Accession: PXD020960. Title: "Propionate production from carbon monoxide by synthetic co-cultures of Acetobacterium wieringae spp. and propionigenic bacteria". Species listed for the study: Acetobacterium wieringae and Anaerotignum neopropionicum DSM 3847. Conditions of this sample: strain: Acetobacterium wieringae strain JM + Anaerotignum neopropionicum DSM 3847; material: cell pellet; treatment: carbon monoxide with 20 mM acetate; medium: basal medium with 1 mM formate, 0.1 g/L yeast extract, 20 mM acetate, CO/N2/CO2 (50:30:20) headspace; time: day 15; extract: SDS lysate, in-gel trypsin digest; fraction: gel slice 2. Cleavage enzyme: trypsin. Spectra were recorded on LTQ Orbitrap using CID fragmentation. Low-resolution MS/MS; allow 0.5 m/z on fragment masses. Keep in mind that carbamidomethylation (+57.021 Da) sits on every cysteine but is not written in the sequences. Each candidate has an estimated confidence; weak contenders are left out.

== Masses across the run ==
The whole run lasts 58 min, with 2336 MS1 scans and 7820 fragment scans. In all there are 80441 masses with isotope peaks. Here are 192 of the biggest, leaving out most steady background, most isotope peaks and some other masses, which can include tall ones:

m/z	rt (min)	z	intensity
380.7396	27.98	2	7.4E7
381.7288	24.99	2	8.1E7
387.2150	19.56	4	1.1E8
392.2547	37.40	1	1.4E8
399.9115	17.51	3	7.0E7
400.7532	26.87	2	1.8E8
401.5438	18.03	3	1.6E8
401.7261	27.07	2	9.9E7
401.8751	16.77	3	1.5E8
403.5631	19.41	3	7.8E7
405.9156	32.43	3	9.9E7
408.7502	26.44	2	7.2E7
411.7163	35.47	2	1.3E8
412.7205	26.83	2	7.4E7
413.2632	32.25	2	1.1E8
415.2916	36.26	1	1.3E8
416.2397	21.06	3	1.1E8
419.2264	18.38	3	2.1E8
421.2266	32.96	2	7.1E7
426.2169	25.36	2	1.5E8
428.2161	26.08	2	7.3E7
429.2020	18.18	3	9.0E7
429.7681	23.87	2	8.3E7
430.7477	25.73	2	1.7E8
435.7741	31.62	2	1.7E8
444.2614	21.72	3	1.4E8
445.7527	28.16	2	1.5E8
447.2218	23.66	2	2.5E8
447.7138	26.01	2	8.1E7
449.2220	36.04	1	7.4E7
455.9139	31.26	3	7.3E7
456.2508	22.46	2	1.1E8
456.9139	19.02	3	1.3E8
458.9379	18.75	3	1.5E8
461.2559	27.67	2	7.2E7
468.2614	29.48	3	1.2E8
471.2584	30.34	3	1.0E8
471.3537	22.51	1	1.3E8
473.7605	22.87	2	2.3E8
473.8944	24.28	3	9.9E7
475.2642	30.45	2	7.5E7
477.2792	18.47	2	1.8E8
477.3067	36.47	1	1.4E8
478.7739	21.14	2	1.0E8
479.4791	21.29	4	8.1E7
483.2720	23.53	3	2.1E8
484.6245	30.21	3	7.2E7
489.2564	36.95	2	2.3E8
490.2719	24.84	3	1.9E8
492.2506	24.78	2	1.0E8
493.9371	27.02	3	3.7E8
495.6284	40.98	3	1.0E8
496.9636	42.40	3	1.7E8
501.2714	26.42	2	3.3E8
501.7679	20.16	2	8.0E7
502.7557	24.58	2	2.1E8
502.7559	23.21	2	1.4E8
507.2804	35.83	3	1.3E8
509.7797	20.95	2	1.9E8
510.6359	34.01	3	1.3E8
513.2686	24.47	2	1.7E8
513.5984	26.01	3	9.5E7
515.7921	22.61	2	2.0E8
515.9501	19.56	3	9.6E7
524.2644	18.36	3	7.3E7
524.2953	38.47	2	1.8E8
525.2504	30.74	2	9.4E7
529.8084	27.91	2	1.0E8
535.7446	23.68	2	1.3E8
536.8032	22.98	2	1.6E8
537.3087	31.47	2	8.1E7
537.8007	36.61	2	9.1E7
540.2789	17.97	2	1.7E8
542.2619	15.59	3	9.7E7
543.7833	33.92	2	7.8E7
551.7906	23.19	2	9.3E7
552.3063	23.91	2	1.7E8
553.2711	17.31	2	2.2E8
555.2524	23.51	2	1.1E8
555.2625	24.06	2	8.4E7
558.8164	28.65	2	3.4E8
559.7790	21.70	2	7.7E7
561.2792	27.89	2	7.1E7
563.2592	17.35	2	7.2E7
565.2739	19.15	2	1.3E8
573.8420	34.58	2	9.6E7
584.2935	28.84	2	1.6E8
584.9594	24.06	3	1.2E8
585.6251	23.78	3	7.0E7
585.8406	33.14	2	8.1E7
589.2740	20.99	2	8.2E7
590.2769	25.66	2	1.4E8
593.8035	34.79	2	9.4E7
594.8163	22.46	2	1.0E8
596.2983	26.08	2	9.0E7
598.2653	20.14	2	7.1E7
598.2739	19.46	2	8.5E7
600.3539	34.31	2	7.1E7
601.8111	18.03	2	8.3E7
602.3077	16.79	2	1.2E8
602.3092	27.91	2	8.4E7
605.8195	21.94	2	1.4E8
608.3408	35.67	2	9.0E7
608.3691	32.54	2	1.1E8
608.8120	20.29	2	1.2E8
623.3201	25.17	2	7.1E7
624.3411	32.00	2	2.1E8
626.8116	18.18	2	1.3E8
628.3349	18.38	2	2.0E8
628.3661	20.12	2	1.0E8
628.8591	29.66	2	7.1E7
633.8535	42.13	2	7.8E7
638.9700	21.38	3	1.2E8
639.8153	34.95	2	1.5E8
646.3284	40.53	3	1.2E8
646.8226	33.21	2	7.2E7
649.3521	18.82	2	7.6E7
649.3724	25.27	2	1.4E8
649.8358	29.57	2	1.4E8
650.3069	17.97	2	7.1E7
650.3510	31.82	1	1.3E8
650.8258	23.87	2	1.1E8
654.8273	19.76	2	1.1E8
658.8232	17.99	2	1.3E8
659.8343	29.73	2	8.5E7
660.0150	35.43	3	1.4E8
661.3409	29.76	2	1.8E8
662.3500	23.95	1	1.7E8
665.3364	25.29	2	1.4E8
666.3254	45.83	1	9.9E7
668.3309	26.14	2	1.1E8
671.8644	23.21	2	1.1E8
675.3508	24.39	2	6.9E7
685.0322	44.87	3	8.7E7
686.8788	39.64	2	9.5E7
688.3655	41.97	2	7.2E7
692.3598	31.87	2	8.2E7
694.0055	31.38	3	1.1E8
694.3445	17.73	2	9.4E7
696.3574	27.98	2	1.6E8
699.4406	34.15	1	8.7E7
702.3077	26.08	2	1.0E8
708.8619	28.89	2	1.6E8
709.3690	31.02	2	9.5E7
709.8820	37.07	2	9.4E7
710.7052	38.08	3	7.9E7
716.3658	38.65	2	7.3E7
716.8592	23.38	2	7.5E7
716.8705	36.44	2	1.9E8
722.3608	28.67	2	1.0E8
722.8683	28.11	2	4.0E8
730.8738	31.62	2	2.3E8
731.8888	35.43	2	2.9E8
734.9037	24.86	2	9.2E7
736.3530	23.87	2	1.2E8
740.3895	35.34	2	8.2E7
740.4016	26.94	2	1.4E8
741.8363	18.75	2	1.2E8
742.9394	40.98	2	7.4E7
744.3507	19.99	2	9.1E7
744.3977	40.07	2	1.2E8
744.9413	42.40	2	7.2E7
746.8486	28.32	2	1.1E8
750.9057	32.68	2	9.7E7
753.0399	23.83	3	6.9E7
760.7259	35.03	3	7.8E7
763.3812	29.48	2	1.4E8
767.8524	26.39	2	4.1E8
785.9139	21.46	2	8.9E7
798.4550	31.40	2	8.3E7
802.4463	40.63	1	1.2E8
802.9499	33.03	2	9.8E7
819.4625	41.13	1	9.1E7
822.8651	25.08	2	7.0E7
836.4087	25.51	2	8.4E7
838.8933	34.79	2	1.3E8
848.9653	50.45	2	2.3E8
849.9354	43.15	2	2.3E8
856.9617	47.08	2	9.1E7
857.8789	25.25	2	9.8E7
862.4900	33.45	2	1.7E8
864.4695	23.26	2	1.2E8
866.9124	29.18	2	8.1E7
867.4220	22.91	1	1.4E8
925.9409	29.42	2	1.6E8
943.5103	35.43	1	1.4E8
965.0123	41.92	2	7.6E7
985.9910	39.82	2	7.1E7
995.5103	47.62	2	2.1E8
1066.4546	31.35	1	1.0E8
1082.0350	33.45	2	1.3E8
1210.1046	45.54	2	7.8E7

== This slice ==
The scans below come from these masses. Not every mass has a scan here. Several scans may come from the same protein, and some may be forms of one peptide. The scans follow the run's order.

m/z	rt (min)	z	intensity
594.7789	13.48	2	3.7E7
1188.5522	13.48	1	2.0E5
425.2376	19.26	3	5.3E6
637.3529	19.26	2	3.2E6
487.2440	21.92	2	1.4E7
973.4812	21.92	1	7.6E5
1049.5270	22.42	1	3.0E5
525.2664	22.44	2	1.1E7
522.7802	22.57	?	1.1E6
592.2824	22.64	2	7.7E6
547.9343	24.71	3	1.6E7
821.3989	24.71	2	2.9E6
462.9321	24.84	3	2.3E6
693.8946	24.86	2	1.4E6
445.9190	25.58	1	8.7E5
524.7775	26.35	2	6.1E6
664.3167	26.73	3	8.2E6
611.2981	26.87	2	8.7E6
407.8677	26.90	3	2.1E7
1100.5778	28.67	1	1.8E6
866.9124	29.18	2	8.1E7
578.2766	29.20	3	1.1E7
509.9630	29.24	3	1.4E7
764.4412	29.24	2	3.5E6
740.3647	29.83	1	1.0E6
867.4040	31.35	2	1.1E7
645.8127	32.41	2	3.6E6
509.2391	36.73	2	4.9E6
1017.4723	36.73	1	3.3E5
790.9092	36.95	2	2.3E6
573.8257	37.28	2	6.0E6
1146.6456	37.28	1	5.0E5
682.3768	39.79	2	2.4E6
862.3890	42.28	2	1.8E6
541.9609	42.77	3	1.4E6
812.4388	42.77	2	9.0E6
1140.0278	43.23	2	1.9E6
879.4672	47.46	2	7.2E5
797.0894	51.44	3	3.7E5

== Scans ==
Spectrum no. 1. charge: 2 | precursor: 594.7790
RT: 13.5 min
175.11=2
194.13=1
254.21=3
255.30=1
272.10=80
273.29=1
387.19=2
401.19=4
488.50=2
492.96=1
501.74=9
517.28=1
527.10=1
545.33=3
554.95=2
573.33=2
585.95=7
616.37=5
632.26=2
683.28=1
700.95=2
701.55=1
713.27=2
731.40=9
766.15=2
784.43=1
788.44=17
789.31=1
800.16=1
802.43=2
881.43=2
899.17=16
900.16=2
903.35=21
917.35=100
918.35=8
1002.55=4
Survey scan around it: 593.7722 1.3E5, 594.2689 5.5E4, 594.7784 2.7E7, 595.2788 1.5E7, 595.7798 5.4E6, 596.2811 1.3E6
Assignments:
y1 +R: 175.11
y2 +P: 272.10
y3 +D: 387.19
y4 +T: 488.50
y5 +Q: 616.37
y6 +D: 731.40
y7 +G: 788.44
y8 +D: 903.35
y9 +V: 1002.55
y9^2+: 501.74
b4: 401.19
b8: 802.43
b9 +D: 917.35
y2-18: 254.21
b9-18: 899.17
p-18^2+: 585.95
y7 M+1: 789.31
b9-18 M+1: 900.16
b9 M+1: 918.35
Sequence: VSVDGDQTDPR
Confidence: 99%
Source protein: R-phenyllactate dehydratase subunit alpha (fldB, A0A136WE19, Anaerotignum neopropionicum)

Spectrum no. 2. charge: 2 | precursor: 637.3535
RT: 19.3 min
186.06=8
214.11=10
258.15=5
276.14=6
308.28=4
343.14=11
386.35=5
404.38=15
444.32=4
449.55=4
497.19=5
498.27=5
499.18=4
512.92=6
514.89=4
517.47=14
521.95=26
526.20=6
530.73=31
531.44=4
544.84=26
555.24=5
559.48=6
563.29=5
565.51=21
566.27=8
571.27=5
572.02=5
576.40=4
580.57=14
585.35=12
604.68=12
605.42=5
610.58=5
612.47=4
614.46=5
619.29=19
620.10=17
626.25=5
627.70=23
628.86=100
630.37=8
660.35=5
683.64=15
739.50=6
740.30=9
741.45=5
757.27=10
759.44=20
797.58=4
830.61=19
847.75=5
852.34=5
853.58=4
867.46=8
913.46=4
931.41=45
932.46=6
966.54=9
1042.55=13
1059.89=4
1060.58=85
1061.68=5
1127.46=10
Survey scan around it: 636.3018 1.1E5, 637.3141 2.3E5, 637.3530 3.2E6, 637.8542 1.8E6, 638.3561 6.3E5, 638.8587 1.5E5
Assignments:
y2 +EK: 276.14
y3 +K: 404.38
y4 +I: 517.47
y5 +I: 630.37
y6 +E: 759.44
y7 +A: 830.61
y8 +T: 931.41
y9 +E: 1060.58
y9^2+: 530.73
y10^2+ +V: 580.57
b2 +NV: 214.11
b3 +E: 343.14
b4 +T: 444.32
b7 +AEI: 757.27
b10 +IKE: 1127.46
y2-18: 258.15
y3-18: 386.35
y5-18: 612.47
y8-18: 913.46
y9-18: 1042.55
y9-18^2+: 521.95
b5-18: 497.19
b5-17: 498.27
b6-18: 626.25
b7-18: 739.50
b7-17: 740.30
b8-18: 852.34
a2: 186.06
y8 M+1: 932.46
y9 M+1: 1061.68
Sequence: NVETAEIIKEK
Confidence: 99%
Source protein: R-phenyllactate dehydratase subunit alpha (fldB, A0A136WE19, Anaerotignum neopropionicum)

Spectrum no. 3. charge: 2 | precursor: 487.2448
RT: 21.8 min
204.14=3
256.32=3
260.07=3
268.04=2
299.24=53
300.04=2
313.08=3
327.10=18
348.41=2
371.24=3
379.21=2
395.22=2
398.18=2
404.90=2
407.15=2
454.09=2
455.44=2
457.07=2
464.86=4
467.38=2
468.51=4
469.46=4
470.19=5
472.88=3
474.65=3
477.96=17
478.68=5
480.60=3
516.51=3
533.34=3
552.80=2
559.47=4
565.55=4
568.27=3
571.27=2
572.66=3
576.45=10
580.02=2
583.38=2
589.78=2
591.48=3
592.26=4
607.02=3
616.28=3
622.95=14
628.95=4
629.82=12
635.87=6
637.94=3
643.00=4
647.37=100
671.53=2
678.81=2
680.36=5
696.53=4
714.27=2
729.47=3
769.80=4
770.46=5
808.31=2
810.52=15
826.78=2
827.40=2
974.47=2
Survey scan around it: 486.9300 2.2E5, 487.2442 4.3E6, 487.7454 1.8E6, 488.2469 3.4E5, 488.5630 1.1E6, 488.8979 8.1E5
Assignments:
y2 +GK: 204.14
y5 +CIV: 576.45
y6 +A: 647.37
y7 +Y: 810.52
b2 +YY: 327.10
b5 +ACI: 671.53
b6 +V: 770.46
b7 +G: 827.40
y5-17: 559.47
a2: 299.24
p-18^2+: 477.96
Sequence: YYACIVGK
Confidence: 99%
Source protein: FprA family A-type flavoprotein (fprA, A0A1F2PGH9, Acetobacterium wieringae)

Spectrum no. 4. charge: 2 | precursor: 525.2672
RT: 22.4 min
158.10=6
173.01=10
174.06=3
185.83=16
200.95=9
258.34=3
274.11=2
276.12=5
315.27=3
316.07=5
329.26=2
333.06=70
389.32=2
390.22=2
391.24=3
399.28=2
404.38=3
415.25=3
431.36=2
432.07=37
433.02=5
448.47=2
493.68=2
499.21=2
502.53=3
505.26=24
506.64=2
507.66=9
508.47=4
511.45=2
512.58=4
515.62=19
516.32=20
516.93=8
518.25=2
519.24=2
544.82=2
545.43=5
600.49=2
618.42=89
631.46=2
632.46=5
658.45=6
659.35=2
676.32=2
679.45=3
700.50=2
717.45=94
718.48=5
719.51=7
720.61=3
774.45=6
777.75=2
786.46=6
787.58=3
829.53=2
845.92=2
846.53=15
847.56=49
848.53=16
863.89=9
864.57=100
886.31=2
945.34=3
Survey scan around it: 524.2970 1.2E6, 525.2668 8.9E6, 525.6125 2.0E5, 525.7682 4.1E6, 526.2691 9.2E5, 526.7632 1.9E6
Assignments:
y2 +EK: 276.12
y3 +D: 391.24
y4 +N: 505.26
y5 +I: 618.42
y6 +V: 717.45
y7 +F: 864.57
b2 +NA: 185.83
b3 +F: 333.06
b4 +V: 432.07
b5 +I: 545.43
b7 +ND: 774.45
y7-18: 846.53
b3-18: 315.27
b3-17: 316.07
b4-17: 415.25
a2: 158.10
p-18^2+: 516.32
b4 M+1: 433.02
y6 M+1: 718.48
Sequence: NAFVINDEK
Confidence: 99%
Source protein: FprA family A-type flavoprotein (fprA, A0A1F2PGH9, Acetobacterium wieringae)

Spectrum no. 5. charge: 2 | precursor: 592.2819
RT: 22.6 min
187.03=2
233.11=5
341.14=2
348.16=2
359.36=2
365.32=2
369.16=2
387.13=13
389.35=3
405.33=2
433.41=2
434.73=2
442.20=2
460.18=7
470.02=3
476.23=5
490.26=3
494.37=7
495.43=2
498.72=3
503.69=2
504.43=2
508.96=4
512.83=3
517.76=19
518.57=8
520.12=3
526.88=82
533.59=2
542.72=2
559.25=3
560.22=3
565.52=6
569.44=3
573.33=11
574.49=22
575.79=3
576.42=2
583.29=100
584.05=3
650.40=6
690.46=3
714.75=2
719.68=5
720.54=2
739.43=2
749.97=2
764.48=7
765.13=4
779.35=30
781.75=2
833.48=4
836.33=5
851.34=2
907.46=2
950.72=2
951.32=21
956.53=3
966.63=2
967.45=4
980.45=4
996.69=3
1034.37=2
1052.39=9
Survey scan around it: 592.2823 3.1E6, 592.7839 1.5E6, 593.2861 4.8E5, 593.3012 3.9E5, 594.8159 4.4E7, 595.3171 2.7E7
Assignments:
y2 +TL: 233.11
y9: 956.53
b6: 650.40
b7 +E: 779.35
b8 +G: 836.33
b9 +D: 951.32
b10 +T: 1052.39
b10^2+: 526.88
y4-18: 387.13
y6-18: 573.33
b4-18: 476.23
b10-18: 1034.37
b10-18^2+: 517.76
p-18^2+: 583.29
Sequence: NLHEVGEGDTL
Confidence: 99%
Source protein: FprA family A-type flavoprotein (fprA, A0A1F2PGH9, Acetobacterium wieringae)

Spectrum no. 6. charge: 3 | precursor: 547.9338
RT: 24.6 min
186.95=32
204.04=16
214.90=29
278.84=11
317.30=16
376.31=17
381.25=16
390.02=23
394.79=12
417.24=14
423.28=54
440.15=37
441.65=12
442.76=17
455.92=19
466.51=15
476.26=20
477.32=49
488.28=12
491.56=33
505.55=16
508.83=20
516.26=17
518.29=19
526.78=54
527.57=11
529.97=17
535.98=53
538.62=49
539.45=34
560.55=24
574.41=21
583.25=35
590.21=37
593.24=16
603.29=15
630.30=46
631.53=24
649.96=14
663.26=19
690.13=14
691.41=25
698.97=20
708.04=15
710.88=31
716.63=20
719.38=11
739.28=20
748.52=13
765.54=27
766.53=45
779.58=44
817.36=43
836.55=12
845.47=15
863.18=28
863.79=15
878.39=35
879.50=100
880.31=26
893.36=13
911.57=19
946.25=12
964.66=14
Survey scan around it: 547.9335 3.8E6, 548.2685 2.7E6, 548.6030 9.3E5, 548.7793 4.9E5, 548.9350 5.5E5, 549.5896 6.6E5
Relative to scan 5, this peptide measures about 458.23 Da heavier. Recurring here: that scan's b7, b8 and b10^2+. Shifted by that mass: that scan's y2 to 691.41 (y6 here).
Assignments:
y2 +GK: 204.04
y3 +L: 317.30
y4 +C: 477.32
y5 +L: 590.21
y6 +T: 691.41
y13^2+: 708.04
b5: 593.24
b7 +GE: 779.58
b8 +G: 836.55
b10^2+ +DT: 526.78
b11^2+ +L: 583.25
b12^2+ +C: 663.26
b14^2+ +LG: 748.52
b9^2+ or b4-18: 476.26
Sequence: NLHEVGEGDTLCLGK
Confidence: 99%
Source protein: FprA family A-type flavoprotein (fprA, A0A1F2PGH9, Acetobacterium wieringae)

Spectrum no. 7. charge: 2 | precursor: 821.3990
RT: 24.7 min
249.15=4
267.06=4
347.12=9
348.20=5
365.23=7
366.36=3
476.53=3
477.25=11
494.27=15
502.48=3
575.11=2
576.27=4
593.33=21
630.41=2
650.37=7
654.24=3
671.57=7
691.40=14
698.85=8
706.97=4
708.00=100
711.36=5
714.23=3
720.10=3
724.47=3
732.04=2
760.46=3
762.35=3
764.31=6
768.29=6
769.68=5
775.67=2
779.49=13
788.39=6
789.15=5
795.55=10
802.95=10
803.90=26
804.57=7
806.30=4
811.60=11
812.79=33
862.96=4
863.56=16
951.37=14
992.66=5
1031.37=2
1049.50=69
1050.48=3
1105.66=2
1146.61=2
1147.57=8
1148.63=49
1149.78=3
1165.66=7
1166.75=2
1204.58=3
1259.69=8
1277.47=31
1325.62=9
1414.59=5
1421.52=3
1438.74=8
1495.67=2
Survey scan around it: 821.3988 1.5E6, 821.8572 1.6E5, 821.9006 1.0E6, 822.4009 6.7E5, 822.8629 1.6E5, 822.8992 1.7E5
Same neutral mass as scan 6, at another charge and at about the same time. The peaks in common include that scan's b5, b7, y6 and y13^2+.
Assignments:
y6: 691.40
y8 +GD: 863.56
y10 +GE: 1049.50
y11 +V: 1148.63
y12 +E: 1277.47
y13^2+ +H: 708.00
b3 +NLH: 365.23
b4 +E: 494.27
b5 +V: 593.33
b6 +G: 650.37
b7 +E: 779.49
b9 +GD: 951.37
b11 +TL: 1165.66
b12 +C: 1325.62
b13 +L: 1438.74
b14 +G: 1495.67
y7-18: 788.39
y12-18: 1259.69
b3-18: 347.12
b5-17: 576.27
b7-17: 762.35
b11-18: 1147.57
y4 or b4-17: 477.25
p-18^2+: 812.79
y10 M+1: 1050.48
y11 M+1: 1149.78
b11 M+1: 1166.75
Sequence: NLHEVGEGDTLCLGK
Confidence: 99%
Source protein: FprA family A-type flavoprotein (fprA, A0A1F2PGH9, Acetobacterium wieringae)

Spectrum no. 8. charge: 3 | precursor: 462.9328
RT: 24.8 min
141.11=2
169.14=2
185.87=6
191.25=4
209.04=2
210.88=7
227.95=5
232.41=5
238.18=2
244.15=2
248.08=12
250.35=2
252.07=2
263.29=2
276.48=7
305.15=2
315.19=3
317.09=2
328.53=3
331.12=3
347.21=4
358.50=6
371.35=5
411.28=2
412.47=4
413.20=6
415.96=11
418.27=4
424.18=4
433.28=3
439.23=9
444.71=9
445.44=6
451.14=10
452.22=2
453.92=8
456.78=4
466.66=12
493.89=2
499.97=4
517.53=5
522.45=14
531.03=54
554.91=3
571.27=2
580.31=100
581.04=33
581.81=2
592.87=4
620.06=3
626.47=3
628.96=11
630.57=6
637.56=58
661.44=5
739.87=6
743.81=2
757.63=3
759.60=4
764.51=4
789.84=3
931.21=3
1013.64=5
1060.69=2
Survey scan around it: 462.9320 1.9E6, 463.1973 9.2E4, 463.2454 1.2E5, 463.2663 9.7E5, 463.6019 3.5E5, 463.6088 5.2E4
Relative to scan 2, the neutral mass is about 113.08 Da heavier. Recurring here: that scan's y4, y5, y6, y9, y9^2+ and y10^2+.
Assignments:
y4: 517.53
y5 +I: 630.57
y6 +E: 759.60
y7^2+ +A: 415.96
y8^2+ +T: 466.66
y9 +E: 1060.69
y9^2+: 531.03
y10^2+ +V: 580.31
y11^2+ +N: 637.56
b7: 757.63
y6-18^3+: 248.08
b4-17: 439.23
Sequence: LNVETAEIIKEK
Confidence: 99%
Source protein: R-phenyllactate dehydratase subunit alpha (fldB, A0A136WE19, Anaerotignum neopropionicum)

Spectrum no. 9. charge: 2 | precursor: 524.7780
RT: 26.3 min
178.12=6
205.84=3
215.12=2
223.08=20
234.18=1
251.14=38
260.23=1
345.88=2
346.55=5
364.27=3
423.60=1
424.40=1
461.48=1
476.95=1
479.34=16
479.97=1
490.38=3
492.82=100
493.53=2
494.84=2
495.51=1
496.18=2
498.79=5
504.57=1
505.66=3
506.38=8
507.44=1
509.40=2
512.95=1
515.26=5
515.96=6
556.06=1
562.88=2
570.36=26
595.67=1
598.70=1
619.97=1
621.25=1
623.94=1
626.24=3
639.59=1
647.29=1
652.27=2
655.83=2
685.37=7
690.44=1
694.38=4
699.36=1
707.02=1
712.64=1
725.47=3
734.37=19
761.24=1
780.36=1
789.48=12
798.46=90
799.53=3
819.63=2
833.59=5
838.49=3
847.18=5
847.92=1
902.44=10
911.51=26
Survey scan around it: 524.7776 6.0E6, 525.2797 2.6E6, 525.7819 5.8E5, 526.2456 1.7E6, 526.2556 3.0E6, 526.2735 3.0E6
Assignments:
y4: 570.36
y5 +D: 685.37
y6 +L: 798.46
y7 +I: 911.51
b2 +HI: 251.14
b3 +L: 364.27
b4 +D: 479.34
b5 +M(ox): 626.24
b6 +Y: 789.48
b7 +I: 902.44
a2: 223.08
p-18^2+: 515.96
y6 M+1: 799.53
Sequence: HILDM(ox)YIK
Confidence: 99%
Source protein: FprA family A-type flavoprotein (fprA, A0A1F2PGH9, Acetobacterium wieringae)

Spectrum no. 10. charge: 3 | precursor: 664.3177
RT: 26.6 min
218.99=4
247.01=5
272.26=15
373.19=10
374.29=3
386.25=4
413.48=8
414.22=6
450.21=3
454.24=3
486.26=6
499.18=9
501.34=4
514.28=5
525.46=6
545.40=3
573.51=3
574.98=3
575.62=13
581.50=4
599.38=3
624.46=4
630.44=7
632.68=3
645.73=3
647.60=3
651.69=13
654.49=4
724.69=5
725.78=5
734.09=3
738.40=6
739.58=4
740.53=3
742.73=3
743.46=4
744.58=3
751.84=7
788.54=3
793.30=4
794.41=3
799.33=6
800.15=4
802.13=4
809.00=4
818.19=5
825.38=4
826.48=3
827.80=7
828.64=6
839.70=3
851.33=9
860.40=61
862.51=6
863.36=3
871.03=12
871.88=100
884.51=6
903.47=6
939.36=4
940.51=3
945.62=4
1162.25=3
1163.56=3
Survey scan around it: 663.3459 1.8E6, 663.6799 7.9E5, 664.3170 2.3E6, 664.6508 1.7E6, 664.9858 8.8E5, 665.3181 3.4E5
Against scan 1, this peptide measures about 802.39 Da heavier. Recurring here: scan 1's y2, y7 and y8.
Assignments:
y2 +PR: 272.26
y7: 788.54
y8 +D: 903.47
b3 +EKN(deam): 373.19
b16^2+: 860.40
b8-18: 884.51
b16-18^2+: 851.33
b3 M+1: 374.29
Sequence: EKN(deam)GLPYVSVDGDQTDPR
Confidence: 80%
Alternatives: something unlisted (confidence 20%)
Source protein: R-phenyllactate dehydratase subunit alpha (fldB, A0A136WE19, Anaerotignum neopropionicum), if the peptide is right

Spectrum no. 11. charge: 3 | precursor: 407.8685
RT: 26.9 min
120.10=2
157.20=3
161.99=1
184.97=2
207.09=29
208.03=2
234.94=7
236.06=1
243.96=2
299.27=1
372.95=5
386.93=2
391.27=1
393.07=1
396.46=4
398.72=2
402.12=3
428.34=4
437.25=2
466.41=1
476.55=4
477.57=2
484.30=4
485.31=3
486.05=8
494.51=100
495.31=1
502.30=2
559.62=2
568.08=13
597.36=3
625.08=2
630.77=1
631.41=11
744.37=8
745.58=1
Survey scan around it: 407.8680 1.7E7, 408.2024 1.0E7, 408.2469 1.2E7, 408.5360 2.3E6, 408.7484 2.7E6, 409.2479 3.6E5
Assignments:
y4: 484.30
y5 +I: 597.36
y6 +F: 744.37
y7^2+ +E: 437.25
y8^2+ +N: 494.51
y9^2+ +F: 568.08
b2 +SF: 234.94
y7-18^2+: 428.34
y8-17^2+: 486.05
a2: 207.09
p-18^3+: 402.12
Sequence: SFNEFIEHAK
Confidence: 99%
Source protein: FprA family A-type flavoprotein (fprA, A0A1F2PGH9, Acetobacterium wieringae)

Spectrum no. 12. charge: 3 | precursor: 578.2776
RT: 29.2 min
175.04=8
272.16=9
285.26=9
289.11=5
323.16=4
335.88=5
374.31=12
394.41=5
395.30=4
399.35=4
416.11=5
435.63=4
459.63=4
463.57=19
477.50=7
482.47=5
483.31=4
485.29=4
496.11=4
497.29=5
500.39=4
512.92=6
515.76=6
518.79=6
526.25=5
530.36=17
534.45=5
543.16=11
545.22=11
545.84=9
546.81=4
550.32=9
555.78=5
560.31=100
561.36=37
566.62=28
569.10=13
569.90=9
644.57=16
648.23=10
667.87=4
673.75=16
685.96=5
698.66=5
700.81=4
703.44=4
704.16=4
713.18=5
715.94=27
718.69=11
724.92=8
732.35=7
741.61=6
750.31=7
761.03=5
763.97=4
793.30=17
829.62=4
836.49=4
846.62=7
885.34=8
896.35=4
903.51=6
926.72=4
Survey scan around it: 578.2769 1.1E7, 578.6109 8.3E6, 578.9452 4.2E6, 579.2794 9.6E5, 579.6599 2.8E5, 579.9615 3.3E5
Relative to scan 1, the neutral mass is about 544.27 Da heavier. Shared peaks include scan 1's y1, y2 and y8.
Assignments:
y1 +R: 175.04
y2 +P: 272.16
y8: 903.51
y13^2+: 724.92
b3 +NGL: 285.26
b6 +PYV: 644.57
b13^2+: 673.75
y13-18^2+: 715.94
b11-18^2+: 550.32
b5 or y10^2+: 545.22
Sequence: NGLPYVSVDGDQTDPR
Confidence: 90%
Source protein: R-phenyllactate dehydratase subunit alpha (fldB, A0A136WE19, Anaerotignum neopropionicum)

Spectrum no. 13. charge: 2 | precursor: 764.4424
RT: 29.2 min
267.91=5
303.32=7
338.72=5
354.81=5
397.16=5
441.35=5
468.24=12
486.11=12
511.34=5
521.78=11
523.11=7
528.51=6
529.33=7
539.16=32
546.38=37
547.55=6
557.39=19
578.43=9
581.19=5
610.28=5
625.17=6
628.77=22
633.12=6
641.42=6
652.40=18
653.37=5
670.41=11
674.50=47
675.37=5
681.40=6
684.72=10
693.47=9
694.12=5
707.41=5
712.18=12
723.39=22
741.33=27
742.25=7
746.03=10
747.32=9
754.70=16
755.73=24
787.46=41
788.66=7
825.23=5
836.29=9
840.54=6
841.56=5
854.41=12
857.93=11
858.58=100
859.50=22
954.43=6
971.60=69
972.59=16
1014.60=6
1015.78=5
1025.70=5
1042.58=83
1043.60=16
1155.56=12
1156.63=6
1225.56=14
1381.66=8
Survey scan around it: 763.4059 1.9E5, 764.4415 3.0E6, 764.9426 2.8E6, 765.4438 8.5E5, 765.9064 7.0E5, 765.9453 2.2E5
Assignments:
y3 +GVK: 303.32
y5 +NE: 546.38
y6 +K: 674.50
y7 +L: 787.46
y8 +A: 858.58
y9 +I: 971.60
y10 +A: 1042.58
y10^2+: 521.78
y11 +L: 1155.56
y11^2+: 578.43
y12^2+ +T: 628.77
y13^2+ +E: 693.47
b5: 486.11
b6 +A: 557.39
b7 +I: 670.41
b8 +A: 741.33
b9 +L: 854.41
b12 +KNE: 1225.56
b14 +GV: 1381.66
y8-18: 840.54
y10-17: 1025.70
b5-18: 468.24
b6-18: 539.16
b7-18: 652.40
b8-18: 723.39
b9-18: 836.29
p-18^2+: 755.73
y5 M+1: 547.55
b7-18 M+1: 653.37
y6 M+1: 675.37
b8 M+1: 742.25
y8 M+1: 859.50
y9 M+1: 972.59
y10 M+1: 1043.60
y11 M+1: 1156.63
Sequence: AAETLAIALKNEGVK
Confidence: 99%
Source protein: FprA family A-type flavoprotein (fprA, A0A1F2PGH9, Acetobacterium wieringae)

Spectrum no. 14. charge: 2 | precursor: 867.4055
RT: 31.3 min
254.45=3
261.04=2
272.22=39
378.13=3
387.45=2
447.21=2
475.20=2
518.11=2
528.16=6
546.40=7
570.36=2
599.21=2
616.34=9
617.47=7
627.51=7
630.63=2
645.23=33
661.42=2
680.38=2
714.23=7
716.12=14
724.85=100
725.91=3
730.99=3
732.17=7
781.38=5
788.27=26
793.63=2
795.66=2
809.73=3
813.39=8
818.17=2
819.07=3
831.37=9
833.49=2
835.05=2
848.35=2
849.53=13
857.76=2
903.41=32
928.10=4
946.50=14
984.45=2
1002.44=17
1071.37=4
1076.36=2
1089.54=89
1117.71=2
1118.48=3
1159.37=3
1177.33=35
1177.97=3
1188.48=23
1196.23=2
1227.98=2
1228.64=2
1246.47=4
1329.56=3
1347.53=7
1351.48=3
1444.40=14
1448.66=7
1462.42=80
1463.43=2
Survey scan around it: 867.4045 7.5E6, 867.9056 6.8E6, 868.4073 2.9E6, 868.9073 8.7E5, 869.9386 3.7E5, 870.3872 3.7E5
Against scan 12, the neutral mass is about 0.99 Da heavier. Shared peaks include scan 12's y2, y8 and y13^2+.
Assignments:
y2 +PR: 272.22
y5 +QTD: 616.34
y7 +GD: 788.27
y8 +D: 903.41
y9 +V: 1002.44
y10 +S: 1089.54
y11 +V: 1188.48
y12 +Y: 1351.48
y13 +P: 1448.66
y13^2+: 724.85
y14^2+ +L: 781.38
b5: 546.40
b6 +V: 645.23
b7 +S: 732.17
b8 +V: 831.37
b9 +D: 946.50
b11 +GD: 1118.48
b12 +Q: 1246.47
b13 +T: 1347.53
b14 +D: 1462.42
y9-18: 984.45
y10-18: 1071.37
y13-18^2+: 716.12
b5-18: 528.16
b8-18: 813.39
b13-18: 1329.56
b14-18: 1444.40
a5: 518.11
b14 M+1: 1463.43
Sequence: N(deam)GLPYVSVDGDQTDPR
Confidence: 99%
Source protein: R-phenyllactate dehydratase subunit alpha (fldB, A0A136WE19, Anaerotignum neopropionicum)

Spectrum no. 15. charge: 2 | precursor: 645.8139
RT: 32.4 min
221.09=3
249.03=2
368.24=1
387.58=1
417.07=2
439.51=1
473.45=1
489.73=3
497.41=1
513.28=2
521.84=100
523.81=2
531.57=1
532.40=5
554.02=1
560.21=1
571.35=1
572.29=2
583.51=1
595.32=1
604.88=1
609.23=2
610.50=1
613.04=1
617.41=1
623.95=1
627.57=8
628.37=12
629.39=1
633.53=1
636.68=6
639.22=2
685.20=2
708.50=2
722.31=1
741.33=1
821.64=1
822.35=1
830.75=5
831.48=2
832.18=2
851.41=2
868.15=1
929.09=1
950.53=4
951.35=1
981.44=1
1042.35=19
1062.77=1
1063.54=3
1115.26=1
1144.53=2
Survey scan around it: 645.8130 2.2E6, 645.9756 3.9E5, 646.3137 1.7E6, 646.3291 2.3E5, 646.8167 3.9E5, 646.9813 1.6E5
Assignments:
y6: 832.18
y8 +PI: 1042.35
y8^2+: 521.84
b2 +TF: 249.03
b9: 1144.53
a2: 221.09
p-18^2+: 636.68
Sequence: TFPIM(ox)NNFYK
Confidence: 99%
Source protein: FprA family A-type flavoprotein (fprA, A0A1F2PGH9, Acetobacterium wieringae)

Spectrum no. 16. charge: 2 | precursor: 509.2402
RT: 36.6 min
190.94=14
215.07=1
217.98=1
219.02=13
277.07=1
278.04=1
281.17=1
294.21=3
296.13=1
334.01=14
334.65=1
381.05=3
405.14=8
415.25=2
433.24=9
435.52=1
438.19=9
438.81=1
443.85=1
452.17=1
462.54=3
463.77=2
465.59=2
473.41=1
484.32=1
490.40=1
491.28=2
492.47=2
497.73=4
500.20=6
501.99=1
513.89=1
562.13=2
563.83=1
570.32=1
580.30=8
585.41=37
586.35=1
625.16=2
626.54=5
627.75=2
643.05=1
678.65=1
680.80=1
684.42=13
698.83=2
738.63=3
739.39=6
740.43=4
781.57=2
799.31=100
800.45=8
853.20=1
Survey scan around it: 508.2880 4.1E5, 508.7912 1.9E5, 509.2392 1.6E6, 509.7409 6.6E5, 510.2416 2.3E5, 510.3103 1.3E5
Assignments:
y2 +FK: 294.21
y3 +S: 381.05
y4 +G: 438.19
y5 +F: 585.41
y6 +V: 684.42
y7 +D: 799.31
b2 +SM: 219.02
b3 +D: 334.01
b4 +V: 433.24
b5 +F: 580.30
y7-18: 781.57
b4-18: 415.25
a2: 190.94
a4: 405.14
p-18^2+: 500.20
y5 M+1: 586.35
y7 M+1: 800.45
Sequence: SMDVFGSFK
Confidence: 99%
Source protein: FprA family A-type flavoprotein (fprA, A0A1F2PGH9, Acetobacterium wieringae)

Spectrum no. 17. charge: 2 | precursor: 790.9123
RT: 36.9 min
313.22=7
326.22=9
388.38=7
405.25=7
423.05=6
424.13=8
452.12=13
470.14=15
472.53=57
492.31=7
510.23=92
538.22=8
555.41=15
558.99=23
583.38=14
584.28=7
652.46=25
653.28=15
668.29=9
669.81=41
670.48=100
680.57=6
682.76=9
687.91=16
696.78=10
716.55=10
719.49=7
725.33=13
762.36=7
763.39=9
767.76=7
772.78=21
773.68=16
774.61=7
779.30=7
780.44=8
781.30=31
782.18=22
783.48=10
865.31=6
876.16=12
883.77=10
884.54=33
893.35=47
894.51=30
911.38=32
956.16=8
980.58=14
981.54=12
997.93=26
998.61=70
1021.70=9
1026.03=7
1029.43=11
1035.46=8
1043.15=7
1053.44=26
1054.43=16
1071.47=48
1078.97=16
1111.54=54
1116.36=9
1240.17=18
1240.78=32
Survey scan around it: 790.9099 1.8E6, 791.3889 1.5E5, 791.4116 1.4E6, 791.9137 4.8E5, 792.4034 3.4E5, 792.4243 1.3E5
Assignments:
y3 +HGL: 326.22
y5 +PS: 510.23
y6 +C: 670.48
y7 +I: 783.48
y8 +T: 884.54
y9 +N: 998.61
y10 +I: 1111.54
y11 +E: 1240.78
b5: 470.14
b6 +I: 583.38
b9 +NTI: 911.38
b10 +C: 1071.47
y5-18: 492.31
b5-18: 452.12
b8-18: 780.44
b10-18: 1053.44
a4: 313.22
a6: 555.41
b13^2+ or y13-18^2+: 696.78
b14^2+ or y14-18^2+: 725.33
b6 M+1: 584.28
b10-18 M+1: 1054.43
Sequence: LGGIEINTICPSHGL
Confidence: 99%
Source protein: FprA family A-type flavoprotein (fprA, A0A1F2PGH9, Acetobacterium wieringae)

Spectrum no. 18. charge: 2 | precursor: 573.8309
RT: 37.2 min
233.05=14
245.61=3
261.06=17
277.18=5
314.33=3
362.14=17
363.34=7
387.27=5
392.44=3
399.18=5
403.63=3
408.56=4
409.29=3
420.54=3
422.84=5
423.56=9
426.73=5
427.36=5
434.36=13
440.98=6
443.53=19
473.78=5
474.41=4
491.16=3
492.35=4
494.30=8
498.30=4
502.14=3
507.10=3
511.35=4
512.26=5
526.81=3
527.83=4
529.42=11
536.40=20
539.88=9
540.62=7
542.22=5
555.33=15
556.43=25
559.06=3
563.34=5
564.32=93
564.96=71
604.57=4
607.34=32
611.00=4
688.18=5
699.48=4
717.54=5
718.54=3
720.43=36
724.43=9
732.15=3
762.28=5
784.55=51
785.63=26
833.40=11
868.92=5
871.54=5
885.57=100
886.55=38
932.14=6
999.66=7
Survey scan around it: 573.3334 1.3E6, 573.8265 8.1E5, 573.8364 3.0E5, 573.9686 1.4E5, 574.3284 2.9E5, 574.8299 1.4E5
Assignments:
y4: 536.40
y5 +A: 607.34
y6 +L: 720.43
y7 +L: 833.40
b3 +VDV: 314.33
b4 +L: 427.36
b7 +LAI: 724.43
b8 +M(ox): 871.54
b4-18: 409.29
p-18^2+: 564.96
Sequence: VDVLLAIM(ox)EK
Confidence: 90%
Source protein: R-phenyllactate dehydratase subunit alpha (fldB, A0A136WE19, Anaerotignum neopropionicum)

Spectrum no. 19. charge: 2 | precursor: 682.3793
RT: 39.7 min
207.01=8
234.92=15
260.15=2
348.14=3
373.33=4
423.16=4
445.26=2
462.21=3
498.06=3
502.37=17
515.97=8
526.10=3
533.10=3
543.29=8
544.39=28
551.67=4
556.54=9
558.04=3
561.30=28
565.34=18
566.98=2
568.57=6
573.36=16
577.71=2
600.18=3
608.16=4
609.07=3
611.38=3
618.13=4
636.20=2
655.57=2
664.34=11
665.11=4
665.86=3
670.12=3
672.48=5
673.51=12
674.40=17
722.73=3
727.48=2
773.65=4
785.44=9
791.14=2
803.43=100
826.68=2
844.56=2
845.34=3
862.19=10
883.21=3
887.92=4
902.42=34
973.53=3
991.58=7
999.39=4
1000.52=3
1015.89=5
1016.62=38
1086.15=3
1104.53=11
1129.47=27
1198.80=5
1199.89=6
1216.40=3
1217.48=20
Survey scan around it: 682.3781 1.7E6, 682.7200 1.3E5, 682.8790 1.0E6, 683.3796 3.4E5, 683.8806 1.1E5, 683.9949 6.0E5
Assignments:
y2 +IK: 260.15
y3 +I: 373.33
y4 +E: 502.37
y5 +A: 573.36
y6 +T: 674.40
y7 +E: 803.43
y8 +V: 902.42
y9 +N: 1016.62
y10 +L: 1129.47
y10^2+: 565.34
b2 +SF: 234.92
b3 +L: 348.14
b4 +N: 462.21
b5 +V: 561.30
b8 +ETA: 862.19
b9 +E: 991.58
b10 +I: 1104.53
b11 +I: 1217.48
y7-18: 785.44
b4-17: 445.26
b5-18: 543.29
b5-17: 544.39
b8-17: 845.34
b9-18: 973.53
a2: 207.01
p-18^2+: 673.51
Sequence: SFLNVETAEIIK
Confidence: 99%
Source protein: R-phenyllactate dehydratase subunit alpha (fldB, A0A136WE19, Anaerotignum neopropionicum)

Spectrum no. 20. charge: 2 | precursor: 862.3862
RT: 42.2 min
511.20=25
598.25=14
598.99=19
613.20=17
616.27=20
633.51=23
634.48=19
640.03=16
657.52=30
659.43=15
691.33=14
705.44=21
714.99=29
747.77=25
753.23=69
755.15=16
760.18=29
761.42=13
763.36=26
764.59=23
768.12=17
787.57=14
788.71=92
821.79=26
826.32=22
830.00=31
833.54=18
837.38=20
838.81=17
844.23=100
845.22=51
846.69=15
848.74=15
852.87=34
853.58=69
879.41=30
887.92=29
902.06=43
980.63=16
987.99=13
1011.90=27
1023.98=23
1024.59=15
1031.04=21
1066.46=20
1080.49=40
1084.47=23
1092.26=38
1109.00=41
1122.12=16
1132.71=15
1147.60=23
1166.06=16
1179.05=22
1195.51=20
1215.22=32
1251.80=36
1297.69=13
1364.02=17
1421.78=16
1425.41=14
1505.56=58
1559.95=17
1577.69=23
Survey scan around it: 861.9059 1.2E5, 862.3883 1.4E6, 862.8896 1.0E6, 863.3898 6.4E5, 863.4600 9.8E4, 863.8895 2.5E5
Assignments:
y13: 1425.41
b5: 511.20
b6 +E: 640.03
b14: 1505.56
b7-18: 753.23
y10 or b10-18: 1084.47
p-18^2+: 853.58
Sequence: VQALVEMMEANM(ox)AAAE
Confidence: 40%
Alternatives: VQALVEM(ox)MEANMAAAE (confidence 30%); VQALVEMM(ox)EANMAAAE (confidence 20%)
The doubt is over which residue is modified.
Source protein: R-phenyllactate dehydratase subunit alpha (fldB, A0A136WE19, Anaerotignum neopropionicum)

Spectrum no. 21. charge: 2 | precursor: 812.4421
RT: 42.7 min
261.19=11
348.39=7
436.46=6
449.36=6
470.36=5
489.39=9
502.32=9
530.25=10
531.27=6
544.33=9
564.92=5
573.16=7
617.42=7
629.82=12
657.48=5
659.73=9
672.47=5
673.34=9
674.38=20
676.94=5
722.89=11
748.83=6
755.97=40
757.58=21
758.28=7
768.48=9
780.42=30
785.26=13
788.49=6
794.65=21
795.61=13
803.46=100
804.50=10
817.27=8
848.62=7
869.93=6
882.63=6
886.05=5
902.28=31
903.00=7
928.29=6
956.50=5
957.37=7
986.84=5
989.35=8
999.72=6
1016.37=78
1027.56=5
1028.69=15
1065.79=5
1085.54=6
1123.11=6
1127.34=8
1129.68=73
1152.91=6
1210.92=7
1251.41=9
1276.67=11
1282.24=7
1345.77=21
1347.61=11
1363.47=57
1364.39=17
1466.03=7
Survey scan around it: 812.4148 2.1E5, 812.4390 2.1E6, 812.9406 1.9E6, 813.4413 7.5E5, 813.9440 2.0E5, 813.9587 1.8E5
Against scan 19, the neutral mass is about 260.13 Da heavier. The peaks in common include scan 19's y4, y5, y6, y8, y9 and y10. Moved by the same mass: scan 19's b9 to 1251.41 (b11 here).
Assignments:
y4: 502.32
y5 +A: 573.16
y6 +T: 674.38
y8 +VE: 902.28
y9 +N: 1016.37
y10 +L: 1129.68
y11 +F: 1276.67
y12 +S: 1363.47
y13^2+ +M(ox): 755.97
b2 +LM(ox): 261.19
b11: 1251.41
y7-18: 785.26
y11-18^2+: 629.82
y12-18: 1345.77
y12-18^2+: 673.34
b12-17: 1347.61
y12 M+1: 1364.39
Sequence: LM(ox)SFLNVETAEIIK
Confidence: 99%
Source protein: R-phenyllactate dehydratase subunit alpha (fldB, A0A136WE19, Anaerotignum neopropionicum)

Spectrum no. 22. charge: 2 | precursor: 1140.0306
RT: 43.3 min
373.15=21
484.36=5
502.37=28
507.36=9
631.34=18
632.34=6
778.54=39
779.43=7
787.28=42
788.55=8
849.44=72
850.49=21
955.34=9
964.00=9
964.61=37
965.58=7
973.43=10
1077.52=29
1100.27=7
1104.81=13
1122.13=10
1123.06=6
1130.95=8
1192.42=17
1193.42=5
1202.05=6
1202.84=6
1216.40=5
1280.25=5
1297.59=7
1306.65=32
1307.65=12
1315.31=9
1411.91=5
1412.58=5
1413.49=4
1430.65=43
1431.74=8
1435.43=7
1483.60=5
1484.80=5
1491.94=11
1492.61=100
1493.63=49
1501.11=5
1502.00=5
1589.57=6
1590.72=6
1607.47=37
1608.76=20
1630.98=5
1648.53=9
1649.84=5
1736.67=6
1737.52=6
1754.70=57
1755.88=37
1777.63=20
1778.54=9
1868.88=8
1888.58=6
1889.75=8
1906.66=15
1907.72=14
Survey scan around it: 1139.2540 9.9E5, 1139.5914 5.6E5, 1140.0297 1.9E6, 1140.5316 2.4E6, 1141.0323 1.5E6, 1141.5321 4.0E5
Assignments:
y3 +PTR: 373.15
y4 +E: 502.37
y5 +E: 631.34
y6 +F: 778.54
y7 +A: 849.44
y8 +D: 964.61
y9 +L: 1077.52
y10 +D: 1192.42
y11 +N: 1306.65
y12 +E: 1435.43
y13 +G: 1492.61
y14 +D: 1607.47
y15 +F: 1754.70
y20^2+: 1104.81
b8: 787.28
b10 +GE: 973.43
b14: 1430.65
b16 +AF: 1648.53
b17 +E: 1777.63
b18 +E: 1906.66
y4-18: 484.36
y14-18: 1589.57
y15-18: 1736.67
b6-18: 507.36
b10-18: 955.34
b13-18: 1297.59
b14-18: 1412.58
b15-18: 1483.60
b15-17: 1484.80
b18-17: 1889.75
p-18^2+: 1130.95
y5 M+1: 632.34
y6 M+1: 779.43
y7 M+1: 850.49
y8 M+1: 965.58
y10 M+1: 1193.42
y11 M+1: 1307.65
b14 M+1: 1431.74
y13 M+1: 1493.63
y15-18 M+1: 1737.52
y15 M+1: 1755.88
b17 M+1: 1778.54
b18 M+1: 1907.72
Sequence: APVGSIFDGENDLDAFEEPTR
Confidence: 99%
Source protein: FprA family A-type flavoprotein (fprA, A0A1F2PGH9, Acetobacterium wieringae)

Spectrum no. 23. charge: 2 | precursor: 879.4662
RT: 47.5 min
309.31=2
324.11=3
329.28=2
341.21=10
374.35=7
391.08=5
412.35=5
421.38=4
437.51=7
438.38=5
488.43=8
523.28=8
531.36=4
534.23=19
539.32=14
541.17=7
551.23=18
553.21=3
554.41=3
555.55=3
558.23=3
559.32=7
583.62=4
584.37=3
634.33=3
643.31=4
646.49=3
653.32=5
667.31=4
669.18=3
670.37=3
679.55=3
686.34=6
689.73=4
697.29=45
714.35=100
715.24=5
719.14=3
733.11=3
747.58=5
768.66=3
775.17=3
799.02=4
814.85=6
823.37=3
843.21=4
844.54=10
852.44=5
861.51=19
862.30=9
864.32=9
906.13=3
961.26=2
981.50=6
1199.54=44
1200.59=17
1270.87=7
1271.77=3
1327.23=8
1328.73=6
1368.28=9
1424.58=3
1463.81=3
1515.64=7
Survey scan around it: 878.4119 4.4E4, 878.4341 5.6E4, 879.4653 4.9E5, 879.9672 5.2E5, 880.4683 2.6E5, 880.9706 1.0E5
Assignments:
y3 +FPK: 391.08
y7: 852.44
y10 +PSY: 1199.54
b5: 488.43
b6 +A: 559.32
y3-17: 374.35
b6-18: 541.17
a6: 531.36
y10 M+1: 1200.59
Sequence: GLFLGAPSYYGQIFPK
Confidence: 90%
Source protein: FprA family A-type flavoprotein (fprA, A0A1F2PGH9, Acetobacterium wieringae)

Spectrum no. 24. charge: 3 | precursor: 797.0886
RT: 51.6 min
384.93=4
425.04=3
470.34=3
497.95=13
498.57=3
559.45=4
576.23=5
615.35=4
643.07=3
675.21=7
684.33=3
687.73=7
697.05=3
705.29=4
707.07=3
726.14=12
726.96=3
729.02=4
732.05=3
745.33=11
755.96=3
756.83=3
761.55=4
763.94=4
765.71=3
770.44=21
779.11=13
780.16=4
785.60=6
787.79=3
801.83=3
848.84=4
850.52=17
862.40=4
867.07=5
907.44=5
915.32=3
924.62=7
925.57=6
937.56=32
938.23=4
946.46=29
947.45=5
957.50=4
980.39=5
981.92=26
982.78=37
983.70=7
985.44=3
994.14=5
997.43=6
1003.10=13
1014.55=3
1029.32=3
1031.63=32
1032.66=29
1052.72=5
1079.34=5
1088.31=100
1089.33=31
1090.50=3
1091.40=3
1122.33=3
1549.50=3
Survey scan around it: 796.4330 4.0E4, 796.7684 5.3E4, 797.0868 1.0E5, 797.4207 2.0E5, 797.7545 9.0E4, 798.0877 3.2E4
Assignments:
y5: 576.23
y6 +V: 675.21
y9 +GTF: 980.39
y14^2+: 770.44
y16^2+ +LA: 862.40
y18^2+ +PA: 946.46
y19^2+ +L: 1003.10
y20^2+ +V: 1052.72
b5: 497.95
b8 +PAL: 779.11
b9 +A: 850.52
b10 +F: 997.43
b14^2+: 705.29
b18^2+: 907.44
y18-18^2+: 937.56
b8 M+1: 780.16
Sequence: ADVVLPALAFPEVSGTFVNTEGR
Confidence: 90%
Source protein: Molybdopterin-dependent oxidoreductase (FXB42_01835, A0A5D0WW32, Acetobacterium wieringae)

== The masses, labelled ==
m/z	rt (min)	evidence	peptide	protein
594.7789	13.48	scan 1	VSVDGDQTDPR	fldB
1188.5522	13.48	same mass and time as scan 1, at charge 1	VSVDGDQTDPR	fldB
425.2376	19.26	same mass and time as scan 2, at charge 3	NVETAEIIKEK	fldB
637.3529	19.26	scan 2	NVETAEIIKEK	fldB
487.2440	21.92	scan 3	YYACIVGK	fprA
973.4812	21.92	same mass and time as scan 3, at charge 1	YYACIVGK	fprA
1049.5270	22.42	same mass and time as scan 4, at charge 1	NAFVINDEK	fprA
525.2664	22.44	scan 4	NAFVINDEK	fprA
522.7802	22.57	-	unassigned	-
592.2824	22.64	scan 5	NLHEVGEGDTL	fprA
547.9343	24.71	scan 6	NLHEVGEGDTLCLGK	fprA
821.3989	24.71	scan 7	NLHEVGEGDTLCLGK	fprA
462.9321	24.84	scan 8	LNVETAEIIKEK	fldB
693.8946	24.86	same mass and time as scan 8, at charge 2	LNVETAEIIKEK	fldB
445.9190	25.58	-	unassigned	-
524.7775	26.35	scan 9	HILDM(ox)YIK	fprA
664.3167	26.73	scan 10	EKN(deam)GLPYVSVDGDQTDPR (uncertain)	fldB, if the peptide is right
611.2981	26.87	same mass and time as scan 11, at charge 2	SFNEFIEHAK	fprA
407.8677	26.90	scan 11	SFNEFIEHAK	fprA
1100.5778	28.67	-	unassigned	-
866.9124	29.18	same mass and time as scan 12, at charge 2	NGLPYVSVDGDQTDPR	fldB
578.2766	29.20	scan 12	NGLPYVSVDGDQTDPR	fldB
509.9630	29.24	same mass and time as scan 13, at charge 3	AAETLAIALKNEGVK	fprA
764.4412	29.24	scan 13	AAETLAIALKNEGVK	fprA
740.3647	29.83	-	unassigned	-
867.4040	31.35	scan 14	N(deam)GLPYVSVDGDQTDPR	fldB
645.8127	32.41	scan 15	TFPIM(ox)NNFYK	fprA
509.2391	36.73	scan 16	SMDVFGSFK	fprA
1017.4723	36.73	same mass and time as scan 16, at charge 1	SMDVFGSFK	fprA
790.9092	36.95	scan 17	LGGIEINTICPSHGL	fprA
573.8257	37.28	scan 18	VDVLLAIM(ox)EK	fldB
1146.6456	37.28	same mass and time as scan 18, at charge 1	VDVLLAIM(ox)EK	fldB
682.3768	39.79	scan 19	SFLNVETAEIIK	fldB
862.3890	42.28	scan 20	VQALVEMMEANM(ox)AAAE (site uncertain)	fldB
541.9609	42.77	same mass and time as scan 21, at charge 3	LM(ox)SFLNVETAEIIK	fldB
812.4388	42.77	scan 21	LM(ox)SFLNVETAEIIK	fldB
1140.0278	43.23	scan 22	APVGSIFDGENDLDAFEEPTR	fprA
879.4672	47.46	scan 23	GLFLGAPSYYGQIFPK	fprA
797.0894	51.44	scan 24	ADVVLPALAFPEVSGTFVNTEGR	Molybdopterin-dependent oxidoreductase (A0A5D0WW32)

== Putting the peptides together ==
- Scans 1, 2, 8, 12, 14, 18, 19, 20 and 21: 8 peptides of R-phenyllactate dehydratase subunit alpha (fldB, A0A136WE19, Anaerotignum neopropionicum). These scans cover residues 340-349, 365-396 and 407-422 of its 422 residues. Scan 10 may belong here too.
- Scans 3, 4, 5, 6, 7, 9, 11, 13, 15, 16, 17, 22 and 23: 12 peptides of FprA family A-type flavoprotein (fprA, A0A1F2PGH9, Acetobacterium wieringae). These scans cover residues 37-45, 107-116, 120-134, 163-192, 194-201, 213-227, 235-242, 266-280, 304-319 and 352-361 of its 396 residues.